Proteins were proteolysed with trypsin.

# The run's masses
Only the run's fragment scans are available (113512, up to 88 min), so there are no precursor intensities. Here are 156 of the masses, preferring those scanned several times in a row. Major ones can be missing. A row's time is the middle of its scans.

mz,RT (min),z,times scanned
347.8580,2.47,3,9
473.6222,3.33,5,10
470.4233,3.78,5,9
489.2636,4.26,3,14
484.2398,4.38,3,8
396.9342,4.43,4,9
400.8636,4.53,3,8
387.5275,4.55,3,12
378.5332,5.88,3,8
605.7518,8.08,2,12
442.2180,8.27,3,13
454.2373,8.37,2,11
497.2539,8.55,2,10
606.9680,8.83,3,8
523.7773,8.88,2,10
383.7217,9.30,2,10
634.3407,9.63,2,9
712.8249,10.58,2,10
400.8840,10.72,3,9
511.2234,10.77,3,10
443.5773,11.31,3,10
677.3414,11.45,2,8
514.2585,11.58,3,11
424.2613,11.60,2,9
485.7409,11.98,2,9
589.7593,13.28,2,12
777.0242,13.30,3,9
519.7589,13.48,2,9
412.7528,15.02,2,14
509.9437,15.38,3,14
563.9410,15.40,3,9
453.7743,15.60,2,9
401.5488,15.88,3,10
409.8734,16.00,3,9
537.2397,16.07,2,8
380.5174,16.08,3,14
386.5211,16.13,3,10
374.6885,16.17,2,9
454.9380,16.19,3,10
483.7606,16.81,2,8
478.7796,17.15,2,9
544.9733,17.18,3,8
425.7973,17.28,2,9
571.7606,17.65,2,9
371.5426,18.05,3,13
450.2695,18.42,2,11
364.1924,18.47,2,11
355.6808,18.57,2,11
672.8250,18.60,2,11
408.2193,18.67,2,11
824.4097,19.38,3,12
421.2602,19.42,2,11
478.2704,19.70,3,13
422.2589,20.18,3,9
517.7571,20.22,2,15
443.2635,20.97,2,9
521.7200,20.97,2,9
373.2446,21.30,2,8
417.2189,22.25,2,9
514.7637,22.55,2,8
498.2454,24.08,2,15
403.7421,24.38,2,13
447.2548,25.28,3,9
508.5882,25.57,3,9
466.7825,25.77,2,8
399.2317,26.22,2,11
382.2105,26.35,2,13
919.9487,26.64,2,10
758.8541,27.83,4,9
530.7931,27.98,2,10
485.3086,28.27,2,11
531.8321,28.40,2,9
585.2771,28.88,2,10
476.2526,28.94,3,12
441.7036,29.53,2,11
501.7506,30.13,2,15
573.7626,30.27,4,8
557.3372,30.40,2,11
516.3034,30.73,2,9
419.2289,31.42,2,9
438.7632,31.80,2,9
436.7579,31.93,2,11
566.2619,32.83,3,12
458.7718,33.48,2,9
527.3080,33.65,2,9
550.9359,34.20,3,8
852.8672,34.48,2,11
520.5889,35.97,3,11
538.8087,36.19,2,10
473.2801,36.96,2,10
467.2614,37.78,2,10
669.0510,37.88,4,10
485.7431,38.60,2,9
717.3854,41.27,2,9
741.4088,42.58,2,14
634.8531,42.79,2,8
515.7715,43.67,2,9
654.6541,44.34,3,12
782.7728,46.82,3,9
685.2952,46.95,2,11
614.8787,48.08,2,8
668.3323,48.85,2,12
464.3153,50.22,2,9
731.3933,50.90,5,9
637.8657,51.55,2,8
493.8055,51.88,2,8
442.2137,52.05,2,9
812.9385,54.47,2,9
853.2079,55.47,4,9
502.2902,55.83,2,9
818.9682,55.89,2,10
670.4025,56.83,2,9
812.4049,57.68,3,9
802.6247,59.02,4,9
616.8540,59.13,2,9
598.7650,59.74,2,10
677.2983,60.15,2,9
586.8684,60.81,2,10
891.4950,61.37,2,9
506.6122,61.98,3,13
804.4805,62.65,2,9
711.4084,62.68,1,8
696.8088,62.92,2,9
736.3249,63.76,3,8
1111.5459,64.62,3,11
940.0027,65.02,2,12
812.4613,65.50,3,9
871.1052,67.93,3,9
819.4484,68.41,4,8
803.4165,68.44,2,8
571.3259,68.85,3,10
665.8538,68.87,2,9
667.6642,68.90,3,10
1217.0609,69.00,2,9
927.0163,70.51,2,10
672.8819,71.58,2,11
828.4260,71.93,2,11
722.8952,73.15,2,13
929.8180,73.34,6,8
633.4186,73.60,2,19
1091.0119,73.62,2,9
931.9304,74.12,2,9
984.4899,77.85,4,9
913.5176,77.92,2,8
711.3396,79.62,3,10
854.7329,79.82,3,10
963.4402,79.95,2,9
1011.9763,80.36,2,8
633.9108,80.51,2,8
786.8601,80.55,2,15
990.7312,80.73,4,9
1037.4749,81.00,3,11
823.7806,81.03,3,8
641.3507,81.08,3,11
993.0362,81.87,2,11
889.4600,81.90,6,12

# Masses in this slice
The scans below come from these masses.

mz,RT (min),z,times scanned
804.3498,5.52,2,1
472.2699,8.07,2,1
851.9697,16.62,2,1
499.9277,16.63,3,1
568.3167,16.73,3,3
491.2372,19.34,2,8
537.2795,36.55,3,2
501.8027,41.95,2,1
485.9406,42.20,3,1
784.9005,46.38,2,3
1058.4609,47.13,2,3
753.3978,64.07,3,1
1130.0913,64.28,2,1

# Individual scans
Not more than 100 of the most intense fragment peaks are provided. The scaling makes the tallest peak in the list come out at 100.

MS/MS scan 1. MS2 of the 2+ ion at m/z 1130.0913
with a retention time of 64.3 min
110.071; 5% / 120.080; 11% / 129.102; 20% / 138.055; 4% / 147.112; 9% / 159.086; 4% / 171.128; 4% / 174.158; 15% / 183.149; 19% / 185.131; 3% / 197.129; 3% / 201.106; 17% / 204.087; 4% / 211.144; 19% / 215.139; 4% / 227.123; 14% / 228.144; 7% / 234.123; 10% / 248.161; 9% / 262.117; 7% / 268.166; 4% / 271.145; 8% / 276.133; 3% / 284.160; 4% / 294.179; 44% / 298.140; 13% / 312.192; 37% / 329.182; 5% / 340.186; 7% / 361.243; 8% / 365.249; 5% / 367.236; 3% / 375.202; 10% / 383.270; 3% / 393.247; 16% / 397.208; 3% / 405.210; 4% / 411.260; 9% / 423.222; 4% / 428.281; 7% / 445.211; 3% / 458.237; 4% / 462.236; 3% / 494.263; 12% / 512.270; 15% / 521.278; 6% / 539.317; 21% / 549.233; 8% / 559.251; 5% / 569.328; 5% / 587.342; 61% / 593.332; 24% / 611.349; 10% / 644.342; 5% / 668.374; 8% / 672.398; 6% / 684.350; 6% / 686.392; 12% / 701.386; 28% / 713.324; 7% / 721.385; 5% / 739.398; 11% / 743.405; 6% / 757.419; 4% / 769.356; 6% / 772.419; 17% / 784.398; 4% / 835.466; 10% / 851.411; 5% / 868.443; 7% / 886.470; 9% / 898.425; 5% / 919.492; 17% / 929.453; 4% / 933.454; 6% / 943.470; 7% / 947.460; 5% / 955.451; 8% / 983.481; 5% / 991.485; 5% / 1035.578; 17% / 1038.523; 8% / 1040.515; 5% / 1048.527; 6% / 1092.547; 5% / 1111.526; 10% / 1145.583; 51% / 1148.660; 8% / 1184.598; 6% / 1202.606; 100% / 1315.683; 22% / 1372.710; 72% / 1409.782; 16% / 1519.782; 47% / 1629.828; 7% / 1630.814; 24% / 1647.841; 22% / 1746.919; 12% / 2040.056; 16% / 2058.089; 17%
Marked peaks: 1202.606 y_11; 1372.710 y_13; 587.342 y_5; 1145.583 y_10; 1519.782 y_14; 294.179 internal PLT-H2O; 312.192 internal PLT; 701.386 y_6; 593.332 b_6-H2O; 1630.814 y_15-NH3; 1647.841 y_15; 1315.683 y_12; 539.317 internal PLTVQ; 129.102 y_1-H2O; 183.149 internal PL-CO; 211.144 internal PL; 919.492 y_8; 2058.089 y_19; 772.419 y_7; 2040.056 y_19-H2O; 512.270 b_5; 298.140 b_3; 494.263 b_5-H2O; 1746.919 y_16; 686.392 internal PLTVQF; 739.398 b_7; 120.080 imm(F); 611.349 b_6; 375.202 internal VQF; 886.470 b_8; 147.112 y_1; 248.161 y_2; 411.260 internal PLTV; 361.243 y_3; 868.443 b_8-H2O; 943.470 b_9; 1629.828 y_15-H2O; 340.186 internal EPL; 1184.598 y_11-H2O; 684.350 y_6-NH3; 1048.527 y_9; 559.251 internal PEFAN; 569.328 y_5-H2O; 721.385 b_7-H2O; 329.182 internal TVQ; 268.166 internal LGP; 215.139 internal LT; 445.211 internal PEFA; 197.129 internal LT-H2O; 397.208 internal LGPE; 276.133 internal QF
Assignment: AEPLTVQFGLGPEFANPELTK at M+1
Confidence: 99%
Could also be: none

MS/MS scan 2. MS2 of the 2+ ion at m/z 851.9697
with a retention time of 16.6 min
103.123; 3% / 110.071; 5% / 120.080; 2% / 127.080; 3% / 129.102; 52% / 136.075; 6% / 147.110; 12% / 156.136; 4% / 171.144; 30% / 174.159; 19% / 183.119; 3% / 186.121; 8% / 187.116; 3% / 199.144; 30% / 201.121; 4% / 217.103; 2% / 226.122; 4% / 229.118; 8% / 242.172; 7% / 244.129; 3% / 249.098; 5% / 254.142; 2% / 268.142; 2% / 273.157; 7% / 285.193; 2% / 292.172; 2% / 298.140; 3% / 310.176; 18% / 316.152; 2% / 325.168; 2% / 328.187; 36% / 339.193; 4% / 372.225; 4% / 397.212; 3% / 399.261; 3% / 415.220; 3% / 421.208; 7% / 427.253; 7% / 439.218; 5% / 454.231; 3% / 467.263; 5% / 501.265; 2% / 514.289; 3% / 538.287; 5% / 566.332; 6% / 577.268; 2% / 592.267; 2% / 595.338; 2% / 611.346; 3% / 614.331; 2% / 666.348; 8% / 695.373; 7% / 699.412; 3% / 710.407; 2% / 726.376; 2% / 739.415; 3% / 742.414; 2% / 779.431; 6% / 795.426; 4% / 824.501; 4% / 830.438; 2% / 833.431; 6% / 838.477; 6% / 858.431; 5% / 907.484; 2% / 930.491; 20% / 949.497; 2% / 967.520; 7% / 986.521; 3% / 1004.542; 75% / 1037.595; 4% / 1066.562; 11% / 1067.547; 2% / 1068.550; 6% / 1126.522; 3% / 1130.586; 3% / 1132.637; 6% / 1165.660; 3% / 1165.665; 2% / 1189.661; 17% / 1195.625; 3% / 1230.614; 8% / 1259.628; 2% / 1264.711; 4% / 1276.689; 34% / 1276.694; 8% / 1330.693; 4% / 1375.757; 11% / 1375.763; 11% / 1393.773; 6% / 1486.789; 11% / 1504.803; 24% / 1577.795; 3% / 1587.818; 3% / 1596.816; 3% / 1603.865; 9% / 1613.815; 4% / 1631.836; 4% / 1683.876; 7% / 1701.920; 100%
Marked peaks: 1004.542 y_8; 129.102 y_1-H2O; 328.187 b_3; 1276.689 y_11; 199.144 b_2; 1504.803 y_13; 310.176 y_2; 1189.661 y_10; 147.110 y_1; 1375.757 y_12; 1486.789 y_13-H2O; 1603.865 y_14; 229.118 internal VE; 666.348 y_5; 273.157 internal SGK; 695.373 internal PQIQVE; 427.253 b_4; 421.208 y_3-H2O; 779.431 y_6; 136.075 imm(Y); 1132.637 y_9; 1393.773 b_13; 566.332 internal PQIQV; 439.218 y_3; 538.287 y_4; 467.263 internal PQIQ; 201.121 internal VE-CO; 372.225 internal VSGK; 1037.595 b_10; 514.289 b_5; 298.140 internal EVS-H2O; 244.129 internal VSG; 415.220 internal VEVS; 699.412 b_7; 1165.660 b_11; 399.261 a_4; 986.521 y_8-H2O; 595.338 y_10^2; 316.152 internal EVS; 907.484 y_7
Assignment: VVEVSGKPQIQVEYK
Confidence: 99%
Could also be: none

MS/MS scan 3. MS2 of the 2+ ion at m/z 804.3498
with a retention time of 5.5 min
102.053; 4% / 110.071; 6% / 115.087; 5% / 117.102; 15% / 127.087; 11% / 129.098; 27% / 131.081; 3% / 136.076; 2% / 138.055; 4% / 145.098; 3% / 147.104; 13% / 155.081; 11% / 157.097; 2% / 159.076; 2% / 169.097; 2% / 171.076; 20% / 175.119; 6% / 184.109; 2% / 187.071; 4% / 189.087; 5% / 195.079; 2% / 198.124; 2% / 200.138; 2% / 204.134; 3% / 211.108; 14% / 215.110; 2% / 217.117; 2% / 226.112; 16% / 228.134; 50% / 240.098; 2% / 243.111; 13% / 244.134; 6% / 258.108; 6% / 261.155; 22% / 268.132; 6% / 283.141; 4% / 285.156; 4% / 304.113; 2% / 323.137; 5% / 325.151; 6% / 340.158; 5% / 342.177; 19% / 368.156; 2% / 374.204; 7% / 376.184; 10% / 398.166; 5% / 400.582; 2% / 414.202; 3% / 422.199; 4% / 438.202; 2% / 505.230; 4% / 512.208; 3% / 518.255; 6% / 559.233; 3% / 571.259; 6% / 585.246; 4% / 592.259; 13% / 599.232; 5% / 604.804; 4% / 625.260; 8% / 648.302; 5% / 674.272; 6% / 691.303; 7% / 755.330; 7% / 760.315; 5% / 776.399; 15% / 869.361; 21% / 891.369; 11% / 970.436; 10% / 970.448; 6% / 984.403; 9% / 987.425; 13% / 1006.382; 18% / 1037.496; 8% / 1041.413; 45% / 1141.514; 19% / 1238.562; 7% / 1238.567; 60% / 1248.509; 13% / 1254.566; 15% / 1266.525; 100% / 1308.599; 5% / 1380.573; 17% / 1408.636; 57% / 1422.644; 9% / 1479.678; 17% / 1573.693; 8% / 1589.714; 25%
Marked peaks: 1266.525 y_12; 228.134 b_2; 1041.413 y_10; 261.155 y_2; 869.361 y_8; 342.177 b_3; 1380.573 y_13; 211.108 b_2-NH3; 592.259 y_5; 1248.509 y_12-H2O; 376.184 y_3; 984.403 y_9; 625.260 y_12-NH3^2; 755.330 y_6; 325.151 b_3-NH3; 398.166 y_7-NH3^2; 422.199 b_4-NH3; 505.230 y_4; 585.246 y_11^2; 283.141 internal PQG; 512.208 y_10-H2O^2; 136.076 imm(Y); 200.138 a_2
Assignment: VQNPQGDGGYSEN[Deamidated]NK
Confidence: 98%
Could also be: none

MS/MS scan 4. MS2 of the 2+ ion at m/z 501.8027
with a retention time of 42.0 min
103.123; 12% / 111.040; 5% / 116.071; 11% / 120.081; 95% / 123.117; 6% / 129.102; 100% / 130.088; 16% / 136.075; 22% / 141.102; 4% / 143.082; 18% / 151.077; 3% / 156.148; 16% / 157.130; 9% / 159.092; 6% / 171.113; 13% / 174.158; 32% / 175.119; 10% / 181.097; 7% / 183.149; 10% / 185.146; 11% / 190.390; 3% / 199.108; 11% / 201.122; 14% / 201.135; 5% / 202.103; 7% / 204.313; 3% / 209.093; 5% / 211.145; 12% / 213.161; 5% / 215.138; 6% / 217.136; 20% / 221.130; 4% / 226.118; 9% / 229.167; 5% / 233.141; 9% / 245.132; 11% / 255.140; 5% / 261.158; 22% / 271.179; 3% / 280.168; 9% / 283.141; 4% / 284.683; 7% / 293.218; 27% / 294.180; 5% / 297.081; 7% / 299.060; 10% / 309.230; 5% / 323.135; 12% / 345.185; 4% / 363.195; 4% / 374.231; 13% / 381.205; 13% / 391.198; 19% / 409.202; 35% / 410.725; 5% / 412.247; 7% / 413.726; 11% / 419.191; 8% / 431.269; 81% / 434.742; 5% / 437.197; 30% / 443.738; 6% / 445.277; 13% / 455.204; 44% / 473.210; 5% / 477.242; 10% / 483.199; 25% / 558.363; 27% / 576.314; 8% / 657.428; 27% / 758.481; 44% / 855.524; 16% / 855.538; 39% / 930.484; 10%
Marked peaks: 129.102 y_1-H2O; 120.081 imm(F); 758.481 y_7; 558.363 y_5; 657.428 y_6; 261.158 y_2; 217.136 a_2; 855.524 y_8; 130.088 y_1-NH3; 445.277 y_4; 245.132 b_2
Assignment: FPTVLALNK
Confidence: 99%
Could also be: none

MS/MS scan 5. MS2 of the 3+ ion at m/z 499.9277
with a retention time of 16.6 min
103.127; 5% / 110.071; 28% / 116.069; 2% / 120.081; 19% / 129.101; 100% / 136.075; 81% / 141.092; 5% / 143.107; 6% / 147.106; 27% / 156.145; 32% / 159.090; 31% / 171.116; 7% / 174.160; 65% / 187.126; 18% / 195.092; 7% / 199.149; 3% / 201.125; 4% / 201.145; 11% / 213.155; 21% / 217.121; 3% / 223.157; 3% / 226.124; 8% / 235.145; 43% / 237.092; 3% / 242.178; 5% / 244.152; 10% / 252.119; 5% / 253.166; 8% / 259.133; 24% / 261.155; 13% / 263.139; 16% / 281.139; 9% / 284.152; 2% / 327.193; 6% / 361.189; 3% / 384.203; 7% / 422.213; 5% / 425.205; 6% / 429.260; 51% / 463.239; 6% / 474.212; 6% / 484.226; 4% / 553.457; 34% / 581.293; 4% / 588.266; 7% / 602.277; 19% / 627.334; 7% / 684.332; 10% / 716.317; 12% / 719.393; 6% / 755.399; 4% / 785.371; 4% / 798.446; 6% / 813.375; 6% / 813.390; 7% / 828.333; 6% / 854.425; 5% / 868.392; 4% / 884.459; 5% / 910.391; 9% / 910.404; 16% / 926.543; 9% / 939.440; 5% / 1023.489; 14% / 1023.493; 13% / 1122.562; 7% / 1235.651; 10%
Marked peaks: 136.075 imm(Y); 235.145 a_2; 110.071 imm(H); 602.277 y_5; 910.404 y_8; 263.139 b_2; 1023.489 y_9; 261.155 y_2; 716.317 y_6; 1235.651 y_11; 1122.562 y_10; 422.213 internal IGHN
Assignment: YVIVIGHNPEDNK
Confidence: 95%
Could also be: none

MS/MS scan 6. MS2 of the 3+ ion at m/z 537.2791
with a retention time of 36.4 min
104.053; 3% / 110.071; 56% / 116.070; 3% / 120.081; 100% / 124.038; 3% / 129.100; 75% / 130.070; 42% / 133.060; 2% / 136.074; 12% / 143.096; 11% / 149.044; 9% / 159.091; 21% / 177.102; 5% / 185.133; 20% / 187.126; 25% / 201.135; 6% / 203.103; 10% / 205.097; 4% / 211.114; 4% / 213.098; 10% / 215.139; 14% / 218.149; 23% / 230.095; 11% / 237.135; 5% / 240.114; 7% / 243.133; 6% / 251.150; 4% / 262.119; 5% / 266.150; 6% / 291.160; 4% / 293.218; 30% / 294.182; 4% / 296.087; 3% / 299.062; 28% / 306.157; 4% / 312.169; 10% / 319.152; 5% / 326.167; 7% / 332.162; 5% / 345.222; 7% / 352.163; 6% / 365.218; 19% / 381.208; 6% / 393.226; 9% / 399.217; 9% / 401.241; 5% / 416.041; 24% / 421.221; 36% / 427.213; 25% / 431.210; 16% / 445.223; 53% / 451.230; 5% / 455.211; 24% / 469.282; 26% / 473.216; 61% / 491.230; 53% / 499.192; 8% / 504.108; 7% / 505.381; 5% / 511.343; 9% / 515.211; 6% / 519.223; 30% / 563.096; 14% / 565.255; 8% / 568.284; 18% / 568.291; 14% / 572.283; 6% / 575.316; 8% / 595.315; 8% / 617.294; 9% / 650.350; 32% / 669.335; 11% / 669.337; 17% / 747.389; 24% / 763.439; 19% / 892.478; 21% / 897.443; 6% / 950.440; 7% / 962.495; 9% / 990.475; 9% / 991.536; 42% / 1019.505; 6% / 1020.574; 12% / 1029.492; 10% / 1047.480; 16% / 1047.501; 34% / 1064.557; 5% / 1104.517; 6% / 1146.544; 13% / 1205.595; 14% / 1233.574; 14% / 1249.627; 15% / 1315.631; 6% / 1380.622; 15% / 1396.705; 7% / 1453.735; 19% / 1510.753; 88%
Marked peaks: 120.081 imm(F); 1510.753 y_14; 650.350 y_6; 218.149 y_2; 892.478 y_8; 763.439 y_7; 1453.735 y_13; 365.218 y_3; 1249.627 y_11; 1146.544 b_11; 1020.574 y_9; 575.316 y_5-H2O; 565.255 b_11-NH3^2; 1396.705 y_12; 262.119 internal GGF
Assignment: VGGFNDKEIGEVFAK
Confidence: 99%
Could also be: none

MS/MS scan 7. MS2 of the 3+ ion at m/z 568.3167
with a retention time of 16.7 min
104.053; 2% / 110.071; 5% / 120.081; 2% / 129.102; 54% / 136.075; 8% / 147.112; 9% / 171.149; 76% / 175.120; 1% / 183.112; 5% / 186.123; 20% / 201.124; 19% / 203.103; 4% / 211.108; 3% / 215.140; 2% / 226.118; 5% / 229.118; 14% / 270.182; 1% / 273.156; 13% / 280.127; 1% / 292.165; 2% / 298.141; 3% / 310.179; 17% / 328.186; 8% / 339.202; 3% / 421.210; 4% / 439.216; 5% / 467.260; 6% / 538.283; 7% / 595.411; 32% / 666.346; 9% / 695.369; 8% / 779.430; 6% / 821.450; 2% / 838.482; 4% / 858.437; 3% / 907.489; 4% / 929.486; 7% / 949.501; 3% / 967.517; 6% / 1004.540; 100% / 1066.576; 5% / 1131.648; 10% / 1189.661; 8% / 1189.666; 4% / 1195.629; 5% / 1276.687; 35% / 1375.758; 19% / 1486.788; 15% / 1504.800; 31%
Marked peaks: 1004.540 y_8; 129.102 y_1-H2O; 1276.687 y_11; 1375.758 y_12; 310.179 y_2; 273.156 internal SGK; 147.112 y_1; 666.346 y_5; 136.075 imm(Y); 328.186 b_3; 1189.661 y_10; 695.369 internal PQIQVE; 538.283 y_4; 779.430 y_6; 467.260 internal PQIQ; 439.216 y_3; 907.489 y_7; 421.210 y_3-H2O; 211.108 y_3-H2O^2; 339.202 internal PQI; 292.165 y_2-H2O
Assignment: VIDVSGKPQIQVEYK
Confidence: 70%
Could also be: VVEVSGKPQIQVEYK 20%

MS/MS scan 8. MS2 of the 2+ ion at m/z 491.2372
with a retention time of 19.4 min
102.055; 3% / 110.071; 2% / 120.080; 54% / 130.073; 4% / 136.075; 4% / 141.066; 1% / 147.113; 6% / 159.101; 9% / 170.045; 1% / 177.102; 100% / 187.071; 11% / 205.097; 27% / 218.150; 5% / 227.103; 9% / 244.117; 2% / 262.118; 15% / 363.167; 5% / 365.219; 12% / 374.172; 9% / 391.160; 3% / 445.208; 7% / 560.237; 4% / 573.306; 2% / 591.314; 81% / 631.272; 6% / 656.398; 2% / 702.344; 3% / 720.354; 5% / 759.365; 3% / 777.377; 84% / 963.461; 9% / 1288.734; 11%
Marked peaks: 177.102 a_2; 777.377 y_7; 591.314 y_5; 120.080 imm(F); 205.097 b_2; 262.118 b_3; 365.219 y_3; 187.071 internal GE; 374.172 internal PEF; 227.103 internal EP; 445.208 internal PEFA; 147.113 y_1; 720.354 y_6; 218.150 y_2; 363.167 a_4; 759.365 y_7-H2O; 702.344 y_6-H2O; 391.160 b_4; 102.055 imm(E); 573.306 y_5-H2O
Assignment: GFGEPEFAK
Confidence: 99%
Could also be: none

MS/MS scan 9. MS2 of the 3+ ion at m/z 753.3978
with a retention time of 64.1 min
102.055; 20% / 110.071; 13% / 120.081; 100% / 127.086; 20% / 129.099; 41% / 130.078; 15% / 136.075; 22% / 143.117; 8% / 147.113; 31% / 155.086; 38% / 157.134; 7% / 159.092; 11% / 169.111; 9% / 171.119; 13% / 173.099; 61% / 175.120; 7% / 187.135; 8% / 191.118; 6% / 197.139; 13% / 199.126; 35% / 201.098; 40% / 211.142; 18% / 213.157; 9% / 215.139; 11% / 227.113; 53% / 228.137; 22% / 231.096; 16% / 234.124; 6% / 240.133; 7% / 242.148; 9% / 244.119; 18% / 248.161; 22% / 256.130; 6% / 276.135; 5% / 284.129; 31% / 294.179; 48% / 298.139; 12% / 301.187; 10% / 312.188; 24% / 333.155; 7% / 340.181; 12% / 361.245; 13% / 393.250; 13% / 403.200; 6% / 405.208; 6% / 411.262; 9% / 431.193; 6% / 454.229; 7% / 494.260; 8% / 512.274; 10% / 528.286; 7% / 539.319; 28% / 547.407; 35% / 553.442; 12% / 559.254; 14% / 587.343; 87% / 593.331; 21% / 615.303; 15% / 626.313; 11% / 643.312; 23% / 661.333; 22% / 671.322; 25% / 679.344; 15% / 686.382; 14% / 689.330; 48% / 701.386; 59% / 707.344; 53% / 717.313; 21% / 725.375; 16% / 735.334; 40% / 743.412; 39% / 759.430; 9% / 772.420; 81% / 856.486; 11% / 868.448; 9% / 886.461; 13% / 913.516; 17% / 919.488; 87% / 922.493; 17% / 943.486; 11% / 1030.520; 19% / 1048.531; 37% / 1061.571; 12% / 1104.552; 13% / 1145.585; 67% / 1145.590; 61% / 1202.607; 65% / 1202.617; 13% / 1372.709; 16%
Marked peaks: 120.081 imm(F); 587.343 y_5; 919.488 y_8; 772.420 y_7; 1145.585 y_10; 1202.607 y_11; 701.386 y_6; 1048.531 y_9; 147.113 y_1; 539.319 internal PLTVQ; 248.161 y_2; 593.331 b_6-H2O; 102.055 imm(E); 1030.520 y_9-H2O; 1372.709 y_13; 559.254 internal PEFAN; 361.245 y_3; 886.461 b_8; 298.139 b_3; 943.486 b_9; 512.274 b_5; 868.448 b_8-H2O; 411.262 internal PLTV; 494.260 b_5-H2O; 454.229 internal NPEL; 333.155 internal QFG; 431.193 internal GPEF
Assignment: AEPLTVQFGLGPEFANPELTK
Confidence: 99%
Could also be: none

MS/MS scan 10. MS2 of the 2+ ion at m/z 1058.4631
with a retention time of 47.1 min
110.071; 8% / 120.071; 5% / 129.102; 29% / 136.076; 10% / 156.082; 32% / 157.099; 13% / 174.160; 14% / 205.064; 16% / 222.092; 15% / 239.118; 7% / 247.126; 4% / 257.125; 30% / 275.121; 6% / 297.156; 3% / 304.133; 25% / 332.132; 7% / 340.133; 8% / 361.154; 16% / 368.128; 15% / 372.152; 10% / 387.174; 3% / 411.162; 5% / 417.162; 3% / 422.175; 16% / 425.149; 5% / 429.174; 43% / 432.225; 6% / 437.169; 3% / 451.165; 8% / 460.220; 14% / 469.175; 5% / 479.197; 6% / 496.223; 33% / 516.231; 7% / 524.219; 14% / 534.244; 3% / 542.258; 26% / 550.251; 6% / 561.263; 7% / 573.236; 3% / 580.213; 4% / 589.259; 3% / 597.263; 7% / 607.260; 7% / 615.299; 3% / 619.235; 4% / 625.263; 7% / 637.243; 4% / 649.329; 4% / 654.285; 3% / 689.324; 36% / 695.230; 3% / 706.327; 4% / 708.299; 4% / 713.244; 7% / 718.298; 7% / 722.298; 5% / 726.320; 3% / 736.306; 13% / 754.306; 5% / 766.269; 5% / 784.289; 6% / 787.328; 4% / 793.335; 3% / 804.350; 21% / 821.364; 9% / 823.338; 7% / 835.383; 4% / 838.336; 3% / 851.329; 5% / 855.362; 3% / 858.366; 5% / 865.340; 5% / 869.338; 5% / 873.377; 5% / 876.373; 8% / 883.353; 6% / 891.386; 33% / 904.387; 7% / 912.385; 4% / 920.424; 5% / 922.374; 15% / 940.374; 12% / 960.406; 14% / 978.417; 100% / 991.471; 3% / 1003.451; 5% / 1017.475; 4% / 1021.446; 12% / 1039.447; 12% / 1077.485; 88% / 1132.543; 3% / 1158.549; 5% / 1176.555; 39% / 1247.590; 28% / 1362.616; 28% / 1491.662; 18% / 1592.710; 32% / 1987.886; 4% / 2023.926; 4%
Marked peaks: 978.417 y_9; 1077.485 y_10; 429.174 y_4; 1176.555 y_11; 689.324 y_6; 496.223 a_5; 891.386 y_8; 1592.710 y_15; 257.125 y_2; 129.102 a_2; 1362.616 y_13; 1247.590 y_12; 542.258 y_5; 304.133 b_3; 804.350 y_7; 1491.662 y_14; 205.064 internal M[Oxidation]G; 361.154 b_4; 368.128 internal M[Oxidation]GY; 524.219 b_5; 460.220 b_5-CH4SO; 960.406 y_9-H2O; 157.099 b_2; 1039.447 b_10; 940.374 b_9; 372.152 y_3; 136.076 imm(Y); 110.071 imm(H); 876.373 b_9-CH4SO; 561.263 b_6-CH4SO; 607.260 b_6-H2O; 625.263 b_6; 869.338 b_8; 873.377 y_8-H2O; 851.329 b_8-H2O; 1158.549 y_11-H2O; 411.162 y_4-H2O; 469.175 internal M[Oxidation]GYT; 754.306 b_7; 437.169 internal SSDF; 417.162 internal TEDA; 615.299 y_12-H2O^2; 297.156 b_4-CH4SO
Assignment: GVM[Oxidation]GYTEDAVVSSDFLGDTH
Confidence: 99%
Could also be: none

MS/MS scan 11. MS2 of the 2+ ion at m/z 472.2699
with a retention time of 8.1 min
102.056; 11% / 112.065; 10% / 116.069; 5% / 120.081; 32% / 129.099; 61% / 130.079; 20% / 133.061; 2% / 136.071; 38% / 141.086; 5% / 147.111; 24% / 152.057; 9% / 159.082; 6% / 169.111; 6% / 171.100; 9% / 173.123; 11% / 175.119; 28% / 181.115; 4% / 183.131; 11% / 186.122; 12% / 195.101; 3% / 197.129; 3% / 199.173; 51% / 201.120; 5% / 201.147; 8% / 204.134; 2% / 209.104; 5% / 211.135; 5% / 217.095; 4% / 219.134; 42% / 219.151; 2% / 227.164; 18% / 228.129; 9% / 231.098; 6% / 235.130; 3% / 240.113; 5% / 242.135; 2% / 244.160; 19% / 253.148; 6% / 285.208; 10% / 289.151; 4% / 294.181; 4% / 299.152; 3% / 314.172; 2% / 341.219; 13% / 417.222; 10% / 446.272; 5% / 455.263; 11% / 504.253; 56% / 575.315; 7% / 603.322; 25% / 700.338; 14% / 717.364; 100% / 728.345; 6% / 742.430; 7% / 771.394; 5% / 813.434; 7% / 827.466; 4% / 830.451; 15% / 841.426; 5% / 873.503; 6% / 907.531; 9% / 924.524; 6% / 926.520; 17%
Marked peaks: 717.364 y_7; 504.253 y_5; 175.119 y_1; 603.322 y_6; 830.451 y_8; 700.338 y_7-NH3; 341.219 b_3; 417.222 y_4
Assignment: LLNVSGNAR
Confidence: 98%
Could also be: none

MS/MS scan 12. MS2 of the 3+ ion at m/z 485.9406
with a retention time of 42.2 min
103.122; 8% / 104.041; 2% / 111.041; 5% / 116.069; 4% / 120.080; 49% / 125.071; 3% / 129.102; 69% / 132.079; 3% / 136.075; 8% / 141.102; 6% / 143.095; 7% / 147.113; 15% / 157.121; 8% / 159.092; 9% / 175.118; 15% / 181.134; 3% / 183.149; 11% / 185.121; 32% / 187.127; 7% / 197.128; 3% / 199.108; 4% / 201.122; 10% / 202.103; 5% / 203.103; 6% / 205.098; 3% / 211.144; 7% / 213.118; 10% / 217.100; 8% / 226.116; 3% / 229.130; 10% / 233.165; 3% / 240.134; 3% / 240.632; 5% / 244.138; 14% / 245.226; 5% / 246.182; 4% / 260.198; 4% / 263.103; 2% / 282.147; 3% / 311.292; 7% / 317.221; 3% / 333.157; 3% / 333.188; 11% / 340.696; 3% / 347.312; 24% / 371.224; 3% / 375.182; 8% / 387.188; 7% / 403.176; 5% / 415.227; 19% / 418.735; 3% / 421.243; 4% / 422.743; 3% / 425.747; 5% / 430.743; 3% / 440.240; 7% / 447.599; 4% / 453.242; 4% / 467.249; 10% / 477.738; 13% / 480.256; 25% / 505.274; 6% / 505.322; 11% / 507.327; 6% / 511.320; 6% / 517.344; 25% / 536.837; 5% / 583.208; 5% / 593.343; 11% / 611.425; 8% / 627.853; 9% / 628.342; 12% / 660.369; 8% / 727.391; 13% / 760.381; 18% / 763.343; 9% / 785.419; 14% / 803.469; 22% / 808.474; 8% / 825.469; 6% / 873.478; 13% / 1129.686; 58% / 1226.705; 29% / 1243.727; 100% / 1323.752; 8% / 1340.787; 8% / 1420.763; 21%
Marked peaks: 1243.727 y_11; 1129.686 y_10; 120.080 imm(F); 1226.705 y_11-NH3; 480.256 y_4; 803.469 y_7; 175.118 y_1; 593.343 y_5; 333.188 y_3; 1323.752 y_12-NH3; 1340.787 y_12; 240.632 y_4^2; 536.837 y_9^2; 447.599 y_12^3
Assignment: DPNGIRPLLFGTR
Confidence: 99%
Could also be: none

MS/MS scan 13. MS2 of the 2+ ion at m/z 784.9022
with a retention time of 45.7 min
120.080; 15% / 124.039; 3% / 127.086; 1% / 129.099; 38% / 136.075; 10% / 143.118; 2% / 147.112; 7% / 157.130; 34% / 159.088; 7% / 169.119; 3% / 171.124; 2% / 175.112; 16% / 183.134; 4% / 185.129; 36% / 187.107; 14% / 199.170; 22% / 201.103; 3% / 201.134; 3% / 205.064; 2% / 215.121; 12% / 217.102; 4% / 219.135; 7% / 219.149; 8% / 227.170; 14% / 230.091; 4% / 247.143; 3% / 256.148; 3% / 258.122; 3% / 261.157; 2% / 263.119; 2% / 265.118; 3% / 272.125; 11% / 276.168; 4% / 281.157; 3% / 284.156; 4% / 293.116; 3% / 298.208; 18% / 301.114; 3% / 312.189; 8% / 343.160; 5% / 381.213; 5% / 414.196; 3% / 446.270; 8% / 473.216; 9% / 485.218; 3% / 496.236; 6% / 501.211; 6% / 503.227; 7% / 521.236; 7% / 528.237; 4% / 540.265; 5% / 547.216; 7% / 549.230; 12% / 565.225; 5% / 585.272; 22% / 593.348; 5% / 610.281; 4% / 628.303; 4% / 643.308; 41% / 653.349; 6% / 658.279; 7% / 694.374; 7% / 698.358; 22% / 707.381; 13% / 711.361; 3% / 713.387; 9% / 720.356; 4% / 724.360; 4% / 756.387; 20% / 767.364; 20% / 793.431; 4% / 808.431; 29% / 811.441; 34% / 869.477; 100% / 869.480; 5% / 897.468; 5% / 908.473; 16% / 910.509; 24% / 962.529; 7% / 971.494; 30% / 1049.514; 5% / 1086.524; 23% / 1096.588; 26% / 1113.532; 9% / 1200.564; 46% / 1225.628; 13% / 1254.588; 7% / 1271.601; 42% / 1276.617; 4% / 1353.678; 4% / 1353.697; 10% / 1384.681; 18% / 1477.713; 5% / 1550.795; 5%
Marked peaks: 1200.564 y_10; 1271.601 y_11; 185.129 b_2; 971.494 y_8; 808.431 y_7; 1086.524 y_9; 1384.681 y_12; 298.208 b_3; 120.080 imm(F); 707.381 y_6; 136.075 imm(Y); 446.270 y_4; 1254.588 y_11-NH3; 593.348 y_5; 276.168 y_2; 1276.617 b_12-NH3; 414.196 internal LAND; 301.114 internal AND
Assignment: AILANDYTNFGLTR
Confidence: 90%
Could also be: none

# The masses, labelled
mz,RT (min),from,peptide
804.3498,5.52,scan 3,VQNPQGDGGYSEN[Deamidated]NK
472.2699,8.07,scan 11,LLNVSGNAR
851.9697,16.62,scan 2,VVEVSGKPQIQVEYK
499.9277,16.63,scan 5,YVIVIGHNPEDNK
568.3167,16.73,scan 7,VIDVSGKPQIQVEYK (uncertain)
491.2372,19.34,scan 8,GFGEPEFAK
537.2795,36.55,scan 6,VGGFNDKEIGEVFAK
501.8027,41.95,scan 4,FPTVLALNK
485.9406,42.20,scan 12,DPNGIRPLLFGTR
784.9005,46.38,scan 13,AILANDYTNFGLTR
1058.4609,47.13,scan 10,GVM[Oxidation]GYTEDAVVSSDFLGDTH
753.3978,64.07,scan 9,AEPLTVQFGLGPEFANPELTK
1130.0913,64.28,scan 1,AEPLTVQFGLGPEFANPELTK at M+1